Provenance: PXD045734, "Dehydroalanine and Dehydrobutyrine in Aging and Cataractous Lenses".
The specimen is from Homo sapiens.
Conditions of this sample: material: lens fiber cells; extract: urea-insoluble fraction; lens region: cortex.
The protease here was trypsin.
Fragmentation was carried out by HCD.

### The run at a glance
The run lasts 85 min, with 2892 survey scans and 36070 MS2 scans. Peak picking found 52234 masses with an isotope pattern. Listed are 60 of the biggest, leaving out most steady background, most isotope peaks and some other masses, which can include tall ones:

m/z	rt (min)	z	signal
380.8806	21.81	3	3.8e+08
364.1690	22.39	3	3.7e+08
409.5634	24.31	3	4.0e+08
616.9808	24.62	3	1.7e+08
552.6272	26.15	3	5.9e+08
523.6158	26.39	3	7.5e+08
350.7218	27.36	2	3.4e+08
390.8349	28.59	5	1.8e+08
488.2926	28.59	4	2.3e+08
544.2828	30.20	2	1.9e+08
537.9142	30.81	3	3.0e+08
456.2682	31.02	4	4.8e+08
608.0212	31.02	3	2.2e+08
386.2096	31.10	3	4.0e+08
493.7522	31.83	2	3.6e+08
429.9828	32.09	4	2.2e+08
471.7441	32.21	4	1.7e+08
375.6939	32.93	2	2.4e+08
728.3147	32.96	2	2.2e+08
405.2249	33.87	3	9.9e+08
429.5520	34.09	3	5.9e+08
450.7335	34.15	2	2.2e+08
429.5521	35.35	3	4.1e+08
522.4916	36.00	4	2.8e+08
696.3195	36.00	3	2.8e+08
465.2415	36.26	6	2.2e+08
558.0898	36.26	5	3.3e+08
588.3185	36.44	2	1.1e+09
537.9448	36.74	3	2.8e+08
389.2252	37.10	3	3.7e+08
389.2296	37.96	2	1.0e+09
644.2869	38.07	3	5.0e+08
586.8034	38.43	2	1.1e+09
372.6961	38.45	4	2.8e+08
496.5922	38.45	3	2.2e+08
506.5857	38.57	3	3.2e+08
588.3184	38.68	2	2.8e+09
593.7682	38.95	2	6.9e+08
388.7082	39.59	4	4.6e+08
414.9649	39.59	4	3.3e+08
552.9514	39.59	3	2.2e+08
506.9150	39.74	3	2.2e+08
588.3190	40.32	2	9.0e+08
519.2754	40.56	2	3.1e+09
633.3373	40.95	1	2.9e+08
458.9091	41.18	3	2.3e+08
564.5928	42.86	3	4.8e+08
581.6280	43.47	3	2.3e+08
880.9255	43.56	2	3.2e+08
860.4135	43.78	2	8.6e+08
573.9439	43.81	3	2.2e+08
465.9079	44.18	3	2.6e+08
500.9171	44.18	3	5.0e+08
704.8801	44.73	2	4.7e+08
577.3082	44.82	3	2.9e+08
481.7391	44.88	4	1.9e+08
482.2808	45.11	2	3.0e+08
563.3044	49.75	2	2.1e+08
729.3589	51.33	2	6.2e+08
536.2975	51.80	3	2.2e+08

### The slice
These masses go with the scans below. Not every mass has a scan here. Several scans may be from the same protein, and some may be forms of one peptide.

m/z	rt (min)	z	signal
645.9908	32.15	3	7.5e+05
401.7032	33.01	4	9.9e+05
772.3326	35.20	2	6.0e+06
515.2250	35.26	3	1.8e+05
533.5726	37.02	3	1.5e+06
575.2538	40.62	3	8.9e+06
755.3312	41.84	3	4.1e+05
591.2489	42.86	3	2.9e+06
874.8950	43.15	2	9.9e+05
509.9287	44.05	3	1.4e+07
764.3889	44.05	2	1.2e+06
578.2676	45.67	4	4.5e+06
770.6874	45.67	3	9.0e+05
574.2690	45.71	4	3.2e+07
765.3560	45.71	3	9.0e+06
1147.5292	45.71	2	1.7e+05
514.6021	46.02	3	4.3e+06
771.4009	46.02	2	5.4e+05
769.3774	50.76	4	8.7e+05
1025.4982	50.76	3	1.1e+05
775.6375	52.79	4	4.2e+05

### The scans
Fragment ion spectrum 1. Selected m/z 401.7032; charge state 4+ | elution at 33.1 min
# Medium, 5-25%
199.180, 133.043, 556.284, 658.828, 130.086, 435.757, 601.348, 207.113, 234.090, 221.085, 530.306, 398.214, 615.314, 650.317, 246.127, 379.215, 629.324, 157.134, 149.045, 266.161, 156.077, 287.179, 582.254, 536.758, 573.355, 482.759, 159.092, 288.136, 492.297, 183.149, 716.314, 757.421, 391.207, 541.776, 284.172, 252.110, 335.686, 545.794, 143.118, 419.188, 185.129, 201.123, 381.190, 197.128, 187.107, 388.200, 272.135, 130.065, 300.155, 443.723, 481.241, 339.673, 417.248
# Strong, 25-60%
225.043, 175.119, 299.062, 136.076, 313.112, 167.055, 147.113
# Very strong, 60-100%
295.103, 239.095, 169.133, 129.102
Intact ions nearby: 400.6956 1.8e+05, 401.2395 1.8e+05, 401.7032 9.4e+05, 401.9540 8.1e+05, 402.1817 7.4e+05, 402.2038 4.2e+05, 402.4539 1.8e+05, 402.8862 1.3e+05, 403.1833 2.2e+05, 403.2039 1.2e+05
Ion assignments: 129.10 -> a1, 147.11 -> y1, 133.04 -> imm. C(cam), 556.28 -> y5, 658.83 -> y11(2+), 130.09 -> y1-NH3, 398.21 -> y3, 615.31 -> y10(2+), 650.32 -> y11-NH3(2+), 266.16 -> y2-H2O, 288.14 -> b2, 716.31 -> y6, 391.21 -> int(SFR), 541.78 -> y9(2+), 284.17 -> y2, 381.19 -> y3-NH3, 388.20 -> b6(2+), 339.67 -> b5(2+)
Ranked matches:
* [Carbamyl]-LMSFRPIC[Carbamidomethyl]SANHK [75%]
* anything else [25%]

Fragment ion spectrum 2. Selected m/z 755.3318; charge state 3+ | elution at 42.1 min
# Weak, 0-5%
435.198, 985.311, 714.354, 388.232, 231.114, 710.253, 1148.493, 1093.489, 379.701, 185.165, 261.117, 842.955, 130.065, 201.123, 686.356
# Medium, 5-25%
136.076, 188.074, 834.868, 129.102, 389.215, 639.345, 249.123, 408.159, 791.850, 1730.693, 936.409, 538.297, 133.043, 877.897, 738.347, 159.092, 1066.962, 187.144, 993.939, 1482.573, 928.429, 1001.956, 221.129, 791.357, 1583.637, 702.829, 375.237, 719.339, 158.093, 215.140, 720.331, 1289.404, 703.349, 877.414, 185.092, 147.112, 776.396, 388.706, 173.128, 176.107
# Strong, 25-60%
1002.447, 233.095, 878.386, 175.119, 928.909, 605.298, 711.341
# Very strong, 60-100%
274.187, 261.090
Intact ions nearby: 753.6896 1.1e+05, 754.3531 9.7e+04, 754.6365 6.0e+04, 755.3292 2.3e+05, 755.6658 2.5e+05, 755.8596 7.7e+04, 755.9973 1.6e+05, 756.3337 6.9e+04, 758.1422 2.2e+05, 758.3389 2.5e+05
Ion assignments: 274.19 -> y2, 261.09 -> b2, 1002.45 -> y17(2+), 233.10 -> a2, 878.39 -> y15(2+), 175.12 -> y1, 928.91 -> y16(2+), 605.30 -> y10(2+), 711.34 -> y12(2+), 834.87 -> y14(2+), 389.22 -> y3, 249.12 -> int(FT), 408.16 -> b3, 133.04 -> imm. C(cam), 738.35 -> y6, 1066.96 -> y18(2+), 993.94 -> y17-NH3(2+), 221.13 -> int(FT-CO), 791.36 -> y13(2+), 702.83 -> y12-NH3(2+), 158.09 -> y1-NH3, 720.33 -> y6-H2O, 877.41 -> y7-NH3, 231.11 -> int(FT-H2O), 1093.49 -> y9-NH3
Ranked matches:
* MEFTSSC[Carbamidomethyl]PN[Deamidated]VSERSFDN[Deamidated]VR [98%]

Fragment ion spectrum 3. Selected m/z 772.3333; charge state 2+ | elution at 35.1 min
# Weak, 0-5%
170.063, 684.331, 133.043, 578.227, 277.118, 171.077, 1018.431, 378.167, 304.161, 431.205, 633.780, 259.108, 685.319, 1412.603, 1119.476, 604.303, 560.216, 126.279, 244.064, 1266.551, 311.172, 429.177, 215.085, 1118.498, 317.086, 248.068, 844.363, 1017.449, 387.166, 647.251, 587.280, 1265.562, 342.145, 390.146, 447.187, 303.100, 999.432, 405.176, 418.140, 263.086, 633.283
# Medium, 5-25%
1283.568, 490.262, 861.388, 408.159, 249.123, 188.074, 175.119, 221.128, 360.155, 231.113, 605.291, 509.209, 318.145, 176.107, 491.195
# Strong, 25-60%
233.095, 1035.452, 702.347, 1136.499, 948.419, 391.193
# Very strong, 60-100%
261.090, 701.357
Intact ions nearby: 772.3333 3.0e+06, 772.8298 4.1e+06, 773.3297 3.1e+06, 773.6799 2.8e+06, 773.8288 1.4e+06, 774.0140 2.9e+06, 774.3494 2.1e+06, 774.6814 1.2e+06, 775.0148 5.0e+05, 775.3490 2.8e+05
Compared with scan 2, this peptide measures about 720.32 Da lighter. The peaks in common include that scan's b2, b3 and y1.
Ion assignments: 261.09 -> b2, 701.36 -> y6, 233.10 -> a2, 1035.45 -> y9, 1136.50 -> y10, 948.42 -> y8, 391.19 -> y3, 1283.57 -> y11, 490.26 -> y4, 861.39 -> y7, 408.16 -> b3, 249.12 -> int(FT), 175.12 -> y1, 221.13 -> int(FT-CO), 360.16 -> int(EFT-H2O), 231.11 -> int(FT-H2O), 509.21 -> b4, 491.20 -> b4-H2O, 684.33 -> y6-NH3, 133.04 -> imm. C(cam), 578.23 -> b5-H2O, 277.12 -> int(EF), 1018.43 -> y9-NH3, 378.17 -> int(EFT), 304.16 -> y2, 633.78 -> y11-NH3(2+), 259.11 -> int(EF-H2O), 1412.60 -> y12, 1119.48 -> y10-NH3, 604.30 -> y5, 1266.55 -> y11-NH3, 311.17 -> int(PNV), 1118.50 -> y10-H2O, 248.07 -> int(SC[Carbamidomethyl]), 844.36 -> y7-NH3, 1017.45 -> y9-H2O, 587.28 -> y5-NH3, 1265.56 -> y11-H2O, 390.15 -> b3-H2O, 633.28 -> y11-H2O(2+)
Ranked matches:
* MEFTSSC[Carbamidomethyl]PNVSER [99%]

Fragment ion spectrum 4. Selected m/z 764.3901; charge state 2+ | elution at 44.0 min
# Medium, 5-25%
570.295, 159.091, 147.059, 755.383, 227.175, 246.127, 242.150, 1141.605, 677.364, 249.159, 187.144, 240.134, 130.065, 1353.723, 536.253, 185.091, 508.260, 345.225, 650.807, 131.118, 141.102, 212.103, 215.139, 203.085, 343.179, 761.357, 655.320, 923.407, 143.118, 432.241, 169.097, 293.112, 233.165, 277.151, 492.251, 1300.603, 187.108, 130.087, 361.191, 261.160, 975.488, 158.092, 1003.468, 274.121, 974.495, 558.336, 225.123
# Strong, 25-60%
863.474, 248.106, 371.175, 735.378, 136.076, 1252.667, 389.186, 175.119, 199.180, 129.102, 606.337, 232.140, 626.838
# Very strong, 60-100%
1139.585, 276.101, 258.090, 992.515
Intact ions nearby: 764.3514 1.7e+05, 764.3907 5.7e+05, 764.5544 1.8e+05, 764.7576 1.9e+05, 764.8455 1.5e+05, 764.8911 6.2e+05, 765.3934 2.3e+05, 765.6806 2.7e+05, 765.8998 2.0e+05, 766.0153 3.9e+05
Ion assignments: 1139.59 -> y9, 276.10 -> b2, 258.09 -> b2-H2O, 992.52 -> y8, 863.47 -> y7, 248.11 -> a2, 371.18 -> b3-H2O, 735.38 -> y6, 1252.67 -> y10, 389.19 -> b3, 175.12 -> y1, 606.34 -> y5, 232.14 -> y2, 626.84 -> y10(2+), 570.30 -> y9(2+), 147.06 -> a1, 755.38 -> parent-H2O(2+), 677.36 -> y11(2+), 187.14 -> int(TI-CO), 1353.72 -> y11, 536.25 -> b4, 508.26 -> a4, 345.23 -> y3, 215.14 -> int(TI), 432.24 -> y7(2+), 233.17 -> int(IF-CO), 361.19 -> a3, 261.16 -> int(IF), 975.49 -> y8-NH3, 158.09 -> y1-NH3
Ranked matches:
* [Carbamyl]-MTIFEKENFIGR [90%]

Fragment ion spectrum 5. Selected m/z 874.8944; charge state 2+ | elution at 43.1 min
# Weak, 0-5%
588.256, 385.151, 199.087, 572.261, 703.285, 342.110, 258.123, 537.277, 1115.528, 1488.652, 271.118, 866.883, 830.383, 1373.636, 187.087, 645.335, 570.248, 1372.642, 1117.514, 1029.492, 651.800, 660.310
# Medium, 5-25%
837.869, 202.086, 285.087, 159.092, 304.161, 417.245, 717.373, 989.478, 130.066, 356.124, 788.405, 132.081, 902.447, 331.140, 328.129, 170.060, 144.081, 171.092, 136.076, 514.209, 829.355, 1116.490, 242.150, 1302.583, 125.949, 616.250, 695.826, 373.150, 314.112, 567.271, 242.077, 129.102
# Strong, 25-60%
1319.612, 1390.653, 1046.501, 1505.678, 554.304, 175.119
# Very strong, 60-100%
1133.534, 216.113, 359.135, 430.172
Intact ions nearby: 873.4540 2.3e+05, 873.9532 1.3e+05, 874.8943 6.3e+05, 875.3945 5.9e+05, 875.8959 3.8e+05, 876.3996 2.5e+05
Ion assignments: 1133.53 -> y10, 216.11 -> a1, 359.14 -> b2, 430.17 -> b3, 1319.61 -> y11, 1390.65 -> y12, 1046.50 -> y9, 1505.68 -> y13, 554.30 -> y4, 175.12 -> y1, 159.09 -> imm. W, 304.16 -> y2, 417.25 -> y3, 717.37 -> y5, 989.48 -> y8, 788.41 -> y6, 902.45 -> y7, 331.14 -> a2, 136.08 -> imm. Y, 1302.58 -> y11-NH3, 616.25 -> b4, 695.83 -> y12(2+), 373.15 -> int(DAW), 567.27 -> y10(2+), 588.26 -> a4, 703.29 -> b5, 258.12 -> int(AW), 537.28 -> y4-NH3, 1115.53 -> y10-H2O, 1488.65 -> y13-NH3, 1373.64 -> y12-H2O iso1, 1372.64 -> y12-H2O, 651.80 -> y11-NH3(2+), 660.31 -> y11(2+)
Ranked matches:
* [Carbamidomethyl]-WDAWSGSNAYHIER [75%]
* WD[Carbamidomethyl]AWSGSNAYHIER [10%]
* anything else [15%]
The peaks do not settle the modification site.

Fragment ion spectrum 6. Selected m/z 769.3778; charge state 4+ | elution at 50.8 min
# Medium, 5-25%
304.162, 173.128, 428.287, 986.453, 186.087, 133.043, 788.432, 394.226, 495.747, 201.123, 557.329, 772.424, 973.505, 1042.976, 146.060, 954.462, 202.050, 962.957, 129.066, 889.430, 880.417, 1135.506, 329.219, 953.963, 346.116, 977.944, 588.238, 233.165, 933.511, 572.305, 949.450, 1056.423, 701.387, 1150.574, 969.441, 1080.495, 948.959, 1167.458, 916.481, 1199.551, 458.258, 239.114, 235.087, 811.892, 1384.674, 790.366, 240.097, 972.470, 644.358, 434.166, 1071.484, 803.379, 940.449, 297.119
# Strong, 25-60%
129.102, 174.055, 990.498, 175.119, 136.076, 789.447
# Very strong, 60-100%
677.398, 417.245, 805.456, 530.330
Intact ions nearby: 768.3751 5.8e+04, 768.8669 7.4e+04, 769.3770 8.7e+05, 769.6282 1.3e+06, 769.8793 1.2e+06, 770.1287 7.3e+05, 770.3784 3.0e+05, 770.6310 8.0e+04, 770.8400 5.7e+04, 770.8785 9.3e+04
Ion assignments: 677.40 -> y5, 417.25 -> y3, 805.46 -> y6, 530.33 -> y4, 990.50 -> b9, 175.12 -> y1, 136.08 -> imm. Y, 304.16 -> y2, 173.13 -> a2, 428.29 -> b4, 986.45 -> y16(2+), 186.09 -> int(GQ), 133.04 -> imm. C(cam), 788.43 -> y6-NH3, 394.23 -> y6-H2O(2+), 495.75 -> b9(2+), 201.12 -> b2, 557.33 -> b5, 772.42 -> b8, 973.51 -> y8-NH3, 1042.98 -> b18(2+), 954.46 -> b17-H2O(2+) iso1, 962.96 -> b17(2+), 129.07 -> int(GA), 889.43 -> b16(2+), 880.42 -> b16-H2O(2+), 1135.51 -> b20(2+), 329.22 -> b3, 953.96 -> b17-H2O(2+), 346.12 -> int(C[Carbamidomethyl]GQ), 977.94 -> y16-NH3(2+), 933.51 -> y7, 701.39 -> b7, 1150.57 -> y9, 916.48 -> y7-NH3, 1199.55 -> b21(2+), 458.26 -> y7-H2O(2+), 239.11 -> int(HT), 811.89 -> y13(2+), 1384.67 -> y11, 972.47 -> b9-H2O, 644.36 -> b6, 434.17 -> int(SGAW[Dioxidation]), 1071.48 -> b19(2+), 803.38 -> y13-NH3(2+)
Ranked matches:
* SLKVESGAW[Dioxidation]IGYEHTSFC[Carbamidomethyl]GQQFILER [90%]

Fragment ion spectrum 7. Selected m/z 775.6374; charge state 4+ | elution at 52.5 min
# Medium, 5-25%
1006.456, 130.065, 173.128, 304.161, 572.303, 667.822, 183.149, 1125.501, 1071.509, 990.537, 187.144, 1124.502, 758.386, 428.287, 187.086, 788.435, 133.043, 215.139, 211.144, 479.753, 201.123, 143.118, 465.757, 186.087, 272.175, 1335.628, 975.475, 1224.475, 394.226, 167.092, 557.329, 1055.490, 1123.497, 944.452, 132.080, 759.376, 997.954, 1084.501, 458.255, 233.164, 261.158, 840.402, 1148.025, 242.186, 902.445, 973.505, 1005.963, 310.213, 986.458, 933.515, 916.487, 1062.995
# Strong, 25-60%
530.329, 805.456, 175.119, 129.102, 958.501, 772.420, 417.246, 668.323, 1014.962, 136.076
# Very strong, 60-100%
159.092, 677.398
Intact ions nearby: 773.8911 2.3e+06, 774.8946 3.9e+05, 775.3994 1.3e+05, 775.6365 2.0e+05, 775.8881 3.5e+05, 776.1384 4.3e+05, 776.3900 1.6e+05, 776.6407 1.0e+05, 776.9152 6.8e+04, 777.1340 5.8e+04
Relative to scan 6, this peptide measures about 25.04 Da heavier. Recurring here: that scan's b8, y1, y2, y3, y4, y5, y6 and y7. Moved by the same mass, divided by the ion's charge: that scan's b17(2+) to 975.48, b18(2+) to 1055.49, b20(2+) to 1148.03.
Ion assignments: 159.09 -> imm. W, 677.40 -> y5, 530.33 -> y4, 805.46 -> y6, 175.12 -> y1, 958.50 -> b9, 772.42 -> b8, 417.25 -> y3, 1014.96 -> y16(2+), 136.08 -> imm. Y, 1006.46 -> y16-NH3(2+), 173.13 -> a2, 304.16 -> y2, 1071.51 -> y17(2+), 990.54 -> y8, 428.29 -> b4, 788.44 -> y6-NH3, 133.04 -> imm. C(cam), 479.75 -> b9(2+), 201.12 -> b2, 186.09 -> int(GQ), 975.48 -> b17(2+), 394.23 -> y6-H2O(2+), 557.33 -> b5, 1055.49 -> b18(2+), 458.26 -> y7-H2O(2+), 233.16 -> int(FI-CO), 261.16 -> int(FI), 840.40 -> y13(2+), 1148.03 -> b20(2+), 242.19 -> int(LK), 973.51 -> y8-NH3, 1005.96 -> y16-H2O(2+), 986.46 -> y15(2+), 933.52 -> y7, 916.49 -> y7-NH3, 1063.00 -> y17-NH3(2+)
Ranked matches:
* SLKVESGAWIGYEH[Carbamidomethyl]TSFC[Carbamidomethyl]GQQFILER [70%]
* anything else [30%]

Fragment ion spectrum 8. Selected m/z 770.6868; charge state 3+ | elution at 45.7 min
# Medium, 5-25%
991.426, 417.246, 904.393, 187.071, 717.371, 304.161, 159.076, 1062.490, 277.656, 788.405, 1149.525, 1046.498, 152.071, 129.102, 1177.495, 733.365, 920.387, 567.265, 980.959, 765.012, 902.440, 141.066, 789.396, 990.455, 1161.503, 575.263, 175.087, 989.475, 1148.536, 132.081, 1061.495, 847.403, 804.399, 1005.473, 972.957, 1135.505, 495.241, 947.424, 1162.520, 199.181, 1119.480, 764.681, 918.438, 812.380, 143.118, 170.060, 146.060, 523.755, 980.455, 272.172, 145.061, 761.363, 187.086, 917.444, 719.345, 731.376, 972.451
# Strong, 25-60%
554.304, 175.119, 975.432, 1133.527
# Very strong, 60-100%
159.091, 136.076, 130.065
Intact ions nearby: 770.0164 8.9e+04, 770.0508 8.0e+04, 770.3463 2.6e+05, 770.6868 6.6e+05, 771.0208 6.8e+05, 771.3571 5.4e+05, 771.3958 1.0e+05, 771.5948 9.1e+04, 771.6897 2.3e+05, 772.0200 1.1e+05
Ion assignments: 159.09 -> imm. W, 136.08 -> imm. Y, 554.30 -> y4, 175.12 -> y1, 1133.53 -> y10, 991.43 -> b8, 417.25 -> y3, 187.07 -> b2, 717.37 -> y5, 304.16 -> y2, 159.08 -> a2, 1062.49 -> y17(2+), 277.66 -> y4(2+), 788.41 -> y6, 1046.50 -> y9, 1177.50 -> b9, 920.39 -> b7, 567.27 -> y10(2+), 980.96 -> y16(2+), 765.01 -> parent-NH3(3+), 902.44 -> y7, 989.48 -> y8, 495.24 -> y8(2+), 764.68 -> parent-H2O(3+), 523.76 -> y9(2+), 145.06 -> int(SG), 972.45 -> y8-NH3
Ranked matches:
* GEYP[Oxidation]RWDAWSGSNAYHIER [25%]
* GEYPRWDAW[Oxidation]SGSNAYHIER [25%]
* GEYPRW[Oxidation]DAWSGSNAYHIER [20%]
* anything else [30%]
The peaks do not settle the modification site.

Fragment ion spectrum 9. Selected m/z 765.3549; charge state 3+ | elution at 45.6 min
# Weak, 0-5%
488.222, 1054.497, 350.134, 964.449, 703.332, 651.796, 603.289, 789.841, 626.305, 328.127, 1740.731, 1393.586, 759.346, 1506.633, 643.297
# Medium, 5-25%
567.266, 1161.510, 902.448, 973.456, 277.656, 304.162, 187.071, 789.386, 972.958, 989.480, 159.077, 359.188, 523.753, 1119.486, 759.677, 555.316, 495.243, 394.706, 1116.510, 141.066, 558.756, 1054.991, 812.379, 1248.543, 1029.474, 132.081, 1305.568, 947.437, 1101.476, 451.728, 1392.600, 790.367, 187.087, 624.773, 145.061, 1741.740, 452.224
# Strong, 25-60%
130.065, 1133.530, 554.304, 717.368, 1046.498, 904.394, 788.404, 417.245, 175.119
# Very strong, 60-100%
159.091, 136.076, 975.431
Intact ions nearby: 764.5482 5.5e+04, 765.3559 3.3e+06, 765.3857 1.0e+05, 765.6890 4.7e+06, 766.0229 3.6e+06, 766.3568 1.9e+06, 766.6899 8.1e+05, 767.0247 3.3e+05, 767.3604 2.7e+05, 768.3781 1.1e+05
Ion assignments: 159.09 -> imm. W, 136.08 -> imm. Y, 975.43 -> b8, 1133.53 -> y10, 554.30 -> y4, 717.37 -> y5, 1046.50 -> y9, 904.39 -> b7, 788.40 -> y6, 417.25 -> y3, 175.12 -> y1, 567.27 -> y10(2+), 1161.51 -> b9, 902.45 -> y7, 973.46 -> y16(2+) iso1, 277.66 -> y4(2+), 304.16 -> y2, 187.07 -> b2, 972.96 -> y16(2+), 989.48 -> y8, 159.08 -> a2, 359.19 -> y5(2+), 523.75 -> y9(2+), 759.68 -> parent-NH3(3+), 495.24 -> y8(2+), 394.71 -> y6(2+), 1116.51 -> y10-NH3, 558.76 -> y10-NH3(2+), 1054.99 -> y17(2+) iso1, 812.38 -> int(PRWDAW), 1248.54 -> b10, 1029.47 -> y9-NH3, 1305.57 -> b11, 947.44 -> a8, 451.73 -> y7(2+), 1392.60 -> b12, 624.77 -> b10(2+), 145.06 -> int(SG), 1741.74 -> b15 iso1, 488.22 -> b8(2+), 1054.50 -> y17(2+), 350.13 -> b3, 964.45 -> y16-NH3(2+), 703.33 -> y17(3+), 651.80 -> y11-NH3(2+), 603.29 -> b5, 626.31 -> int(PRWDA), 1740.73 -> b15, 759.35 -> parent-H2O(3+), 1506.63 -> b13
Ranked matches:
* GEYPRWDAWSGSNAYHIER [99%]

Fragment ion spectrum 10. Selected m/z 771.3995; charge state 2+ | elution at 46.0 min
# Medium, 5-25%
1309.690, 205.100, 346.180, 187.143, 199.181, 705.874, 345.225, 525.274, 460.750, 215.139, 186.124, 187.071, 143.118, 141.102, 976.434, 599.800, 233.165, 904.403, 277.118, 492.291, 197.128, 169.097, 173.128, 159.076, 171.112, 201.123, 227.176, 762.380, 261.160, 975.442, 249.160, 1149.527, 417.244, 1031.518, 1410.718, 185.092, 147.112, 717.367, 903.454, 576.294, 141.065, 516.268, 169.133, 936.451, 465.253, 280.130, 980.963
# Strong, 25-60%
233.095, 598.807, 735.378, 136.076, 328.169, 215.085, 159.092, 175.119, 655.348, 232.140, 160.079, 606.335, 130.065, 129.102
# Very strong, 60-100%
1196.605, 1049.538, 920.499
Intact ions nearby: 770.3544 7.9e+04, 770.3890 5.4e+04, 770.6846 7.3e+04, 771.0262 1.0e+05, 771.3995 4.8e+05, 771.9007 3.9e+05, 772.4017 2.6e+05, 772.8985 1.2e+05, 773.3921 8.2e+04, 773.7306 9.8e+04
Compared with scan 4, this peptide measures about 14.02 Da heavier. Shared peaks include that scan's y1, y2, y3, y5 and y6.
Ion assignments: 1196.61 -> y9, 1049.54 -> y8, 920.50 -> y7, 233.10 -> b2, 598.81 -> y9(2+), 735.38 -> y6, 328.17 -> b3-H2O, 215.09 -> b2-H2O, 175.12 -> y1, 655.35 -> y10(2+), 232.14 -> y2, 606.34 -> y5, 1309.69 -> y10, 205.10 -> a2, 346.18 -> b3, 187.14 -> int(TI-CO), 705.87 -> y11(2+), 345.23 -> y3, 525.27 -> y8(2+), 460.75 -> y7(2+), 215.14 -> int(TI), 143.12 -> int(IG-CO), 233.17 -> int(IF-CO), 277.12 -> int(FE), 492.29 -> y4, 197.13 -> int(TI-H2O), 171.11 -> int(IG), 762.38 -> parent-H2O(2+), 261.16 -> int(IF), 1031.52 -> y8-H2O, 717.37 -> y6-H2O, 516.27 -> y8-H2O(2+), 936.45 -> b7
Ranked matches:
* MTIFEK[Carbamidomethyl]ENFIGR [90%]

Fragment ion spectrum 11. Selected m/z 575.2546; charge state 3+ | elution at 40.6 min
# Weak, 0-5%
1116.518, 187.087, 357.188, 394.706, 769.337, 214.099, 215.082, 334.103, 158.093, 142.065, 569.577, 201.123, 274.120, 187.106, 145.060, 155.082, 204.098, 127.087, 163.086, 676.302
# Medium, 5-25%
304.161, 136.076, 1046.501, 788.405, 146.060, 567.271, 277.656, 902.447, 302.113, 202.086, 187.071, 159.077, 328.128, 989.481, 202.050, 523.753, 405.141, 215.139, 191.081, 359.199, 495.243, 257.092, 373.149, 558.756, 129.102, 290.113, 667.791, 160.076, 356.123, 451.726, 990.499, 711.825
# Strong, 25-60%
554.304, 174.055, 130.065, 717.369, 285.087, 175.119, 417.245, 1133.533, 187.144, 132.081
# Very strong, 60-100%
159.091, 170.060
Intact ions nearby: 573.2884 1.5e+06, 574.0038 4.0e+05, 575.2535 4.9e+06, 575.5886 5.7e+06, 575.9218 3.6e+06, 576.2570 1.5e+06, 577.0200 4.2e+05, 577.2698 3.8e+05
Relative to scan 9, the neutral mass is about 570.30 Da lighter. The peaks in common include scan 9's y7, y7(2+), y8, y8(2+), y9, y9(2+), y10 and y10(2+). Moved by the same mass, divided by the ion's charge: that scan's y17(2+) to 769.34 (y13(2+) here).
Ion assignments: 159.09 -> imm. W, 554.30 -> y4, 717.37 -> y5, 175.12 -> y1, 417.25 -> y3, 1133.53 -> y10, 304.16 -> y2, 136.08 -> imm. Y, 1046.50 -> y9, 788.41 -> y6, 567.27 -> y10(2+), 277.66 -> y4(2+), 902.45 -> y7, 302.11 -> b2, 187.07 -> int(DA), 159.08 -> int(DA-CO), 989.48 -> y8, 523.75 -> y9(2+), 405.14 -> int(DAW[Dioxidation]), 495.24 -> y8(2+), 373.15 -> b3, 558.76 -> y10-NH3(2+), 290.11 -> int(AW[Dioxidation]), 667.79 -> y11-NH3(2+), 451.73 -> y7(2+), 711.83 -> y12(2+), 394.71 -> y6(2+), 769.34 -> y13(2+), 158.09 -> y1-NH3, 569.58 -> parent-NH3(3+), 274.12 -> a2, 145.06 -> int(SG), 676.30 -> y11(2+)
Ranked matches:
* WDAW[Dioxidation]SGSNAYHIER [90%]

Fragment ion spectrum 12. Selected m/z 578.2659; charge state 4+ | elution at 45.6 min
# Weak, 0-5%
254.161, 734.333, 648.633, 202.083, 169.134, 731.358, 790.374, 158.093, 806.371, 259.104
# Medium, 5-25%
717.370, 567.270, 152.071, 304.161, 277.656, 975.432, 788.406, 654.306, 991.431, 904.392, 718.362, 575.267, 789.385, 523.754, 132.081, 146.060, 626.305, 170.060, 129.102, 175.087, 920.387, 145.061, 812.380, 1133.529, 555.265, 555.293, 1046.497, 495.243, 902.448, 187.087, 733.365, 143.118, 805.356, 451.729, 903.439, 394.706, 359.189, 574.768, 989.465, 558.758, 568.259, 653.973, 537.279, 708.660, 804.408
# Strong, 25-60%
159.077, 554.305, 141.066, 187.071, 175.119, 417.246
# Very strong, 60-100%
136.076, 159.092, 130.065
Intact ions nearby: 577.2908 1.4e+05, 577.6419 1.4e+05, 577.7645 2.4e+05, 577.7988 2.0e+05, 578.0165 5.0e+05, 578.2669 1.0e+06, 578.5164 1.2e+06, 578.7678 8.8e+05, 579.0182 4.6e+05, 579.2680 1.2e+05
Ion assignments: 136.08 -> imm. Y, 159.09 -> imm. W, 159.08 -> a2, 554.31 -> y4, 187.07 -> b2, 175.12 -> y1, 417.25 -> y3, 717.37 -> y5, 567.27 -> y10(2+), 304.16 -> y2, 277.66 -> y4(2+), 975.43 -> b8, 788.41 -> y6, 654.31 -> y16(3+), 904.39 -> b7, 523.75 -> y9(2+), 626.31 -> int(PRWDA), 145.06 -> int(SG), 1133.53 -> y10, 555.27 -> int(PRWD), 1046.50 -> y9, 495.24 -> y8(2+), 902.45 -> y7, 451.73 -> y7(2+), 394.71 -> y6(2+), 359.19 -> y5(2+), 558.76 -> y10-NH3(2+), 537.28 -> y4-NH3, 708.66 -> y17(3+), 254.16 -> int(PR), 202.08 -> int(SN), 158.09 -> y1-NH3, 259.10 -> int(GSN)
Ranked matches:
* GEYPRWDAW[Oxidation]SGSNAYHIER [35%]
* GEYP[Oxidation]RWDAWSGSNAYHIER [20%]
* GEYPRW[Oxidation]DAWSGSNAYHIER [15%]
* anything else [30%]
The peaks do not settle the modification site.

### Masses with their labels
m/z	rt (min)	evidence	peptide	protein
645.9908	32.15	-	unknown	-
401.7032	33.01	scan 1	[Carbamyl]-LMSFRPIC[Carbamidomethyl]SANHK (uncertain)	CRYBA1, if the peptide is right
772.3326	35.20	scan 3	MEFTSSC[Carbamidomethyl]PNVSER	CRYBA1
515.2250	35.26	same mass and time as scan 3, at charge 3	MEFTSSC[Carbamidomethyl]PNVSER	CRYBA1
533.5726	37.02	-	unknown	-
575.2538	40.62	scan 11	WDAW[Dioxidation]SGSNAYHIER	CRYBA1
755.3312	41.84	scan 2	MEFTSSC[Carbamidomethyl]PN[Deamidated]VSERSFDN[Deamidated]VR	CRYBA1
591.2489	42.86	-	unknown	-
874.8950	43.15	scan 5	[Carbamidomethyl]-WDAWSGSNAYHIER (site uncertain)	CRYBA1
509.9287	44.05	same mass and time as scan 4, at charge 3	[Carbamyl]-MTIFEKENFIGR	CRYBA1
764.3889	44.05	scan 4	[Carbamyl]-MTIFEKENFIGR	CRYBA1
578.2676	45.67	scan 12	GEYPRWDAW[Oxidation]SGSNAYHIER (only a guess)	CRYBA1, if the peptide is right
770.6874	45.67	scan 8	GEYP[Oxidation]RWDAWSGSNAYHIER (only a guess)	CRYBA1, if the peptide is right
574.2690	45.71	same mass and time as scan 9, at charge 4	GEYPRWDAWSGSNAYHIER	CRYBA1
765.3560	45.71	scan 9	GEYPRWDAWSGSNAYHIER	CRYBA1
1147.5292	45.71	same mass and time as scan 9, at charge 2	GEYPRWDAWSGSNAYHIER	CRYBA1
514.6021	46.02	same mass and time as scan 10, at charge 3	MTIFEK[Carbamidomethyl]ENFIGR	CRYBA1
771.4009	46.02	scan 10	MTIFEK[Carbamidomethyl]ENFIGR	CRYBA1
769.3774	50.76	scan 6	SLKVESGAW[Dioxidation]IGYEHTSFC[Carbamidomethyl]GQQFILER	CRYBA1
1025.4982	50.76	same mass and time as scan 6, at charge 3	SLKVESGAW[Dioxidation]IGYEHTSFC[Carbamidomethyl]GQQFILER	CRYBA1
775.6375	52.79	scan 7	SLKVESGAWIGYEH[Carbamidomethyl]TSFC[Carbamidomethyl]GQQFILER (uncertain)	CRYBA1, if the peptide is right

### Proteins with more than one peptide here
- Scans 2, 3, 4, 5, 6, 9, 10 and 11: 6 peptides of Beta-crystallin A3 (CRYBA1, P05813). These scans cover residues 46-109 and 126-137 of its 215 residues. Scans 1, 7, 8 and 12 may belong here too.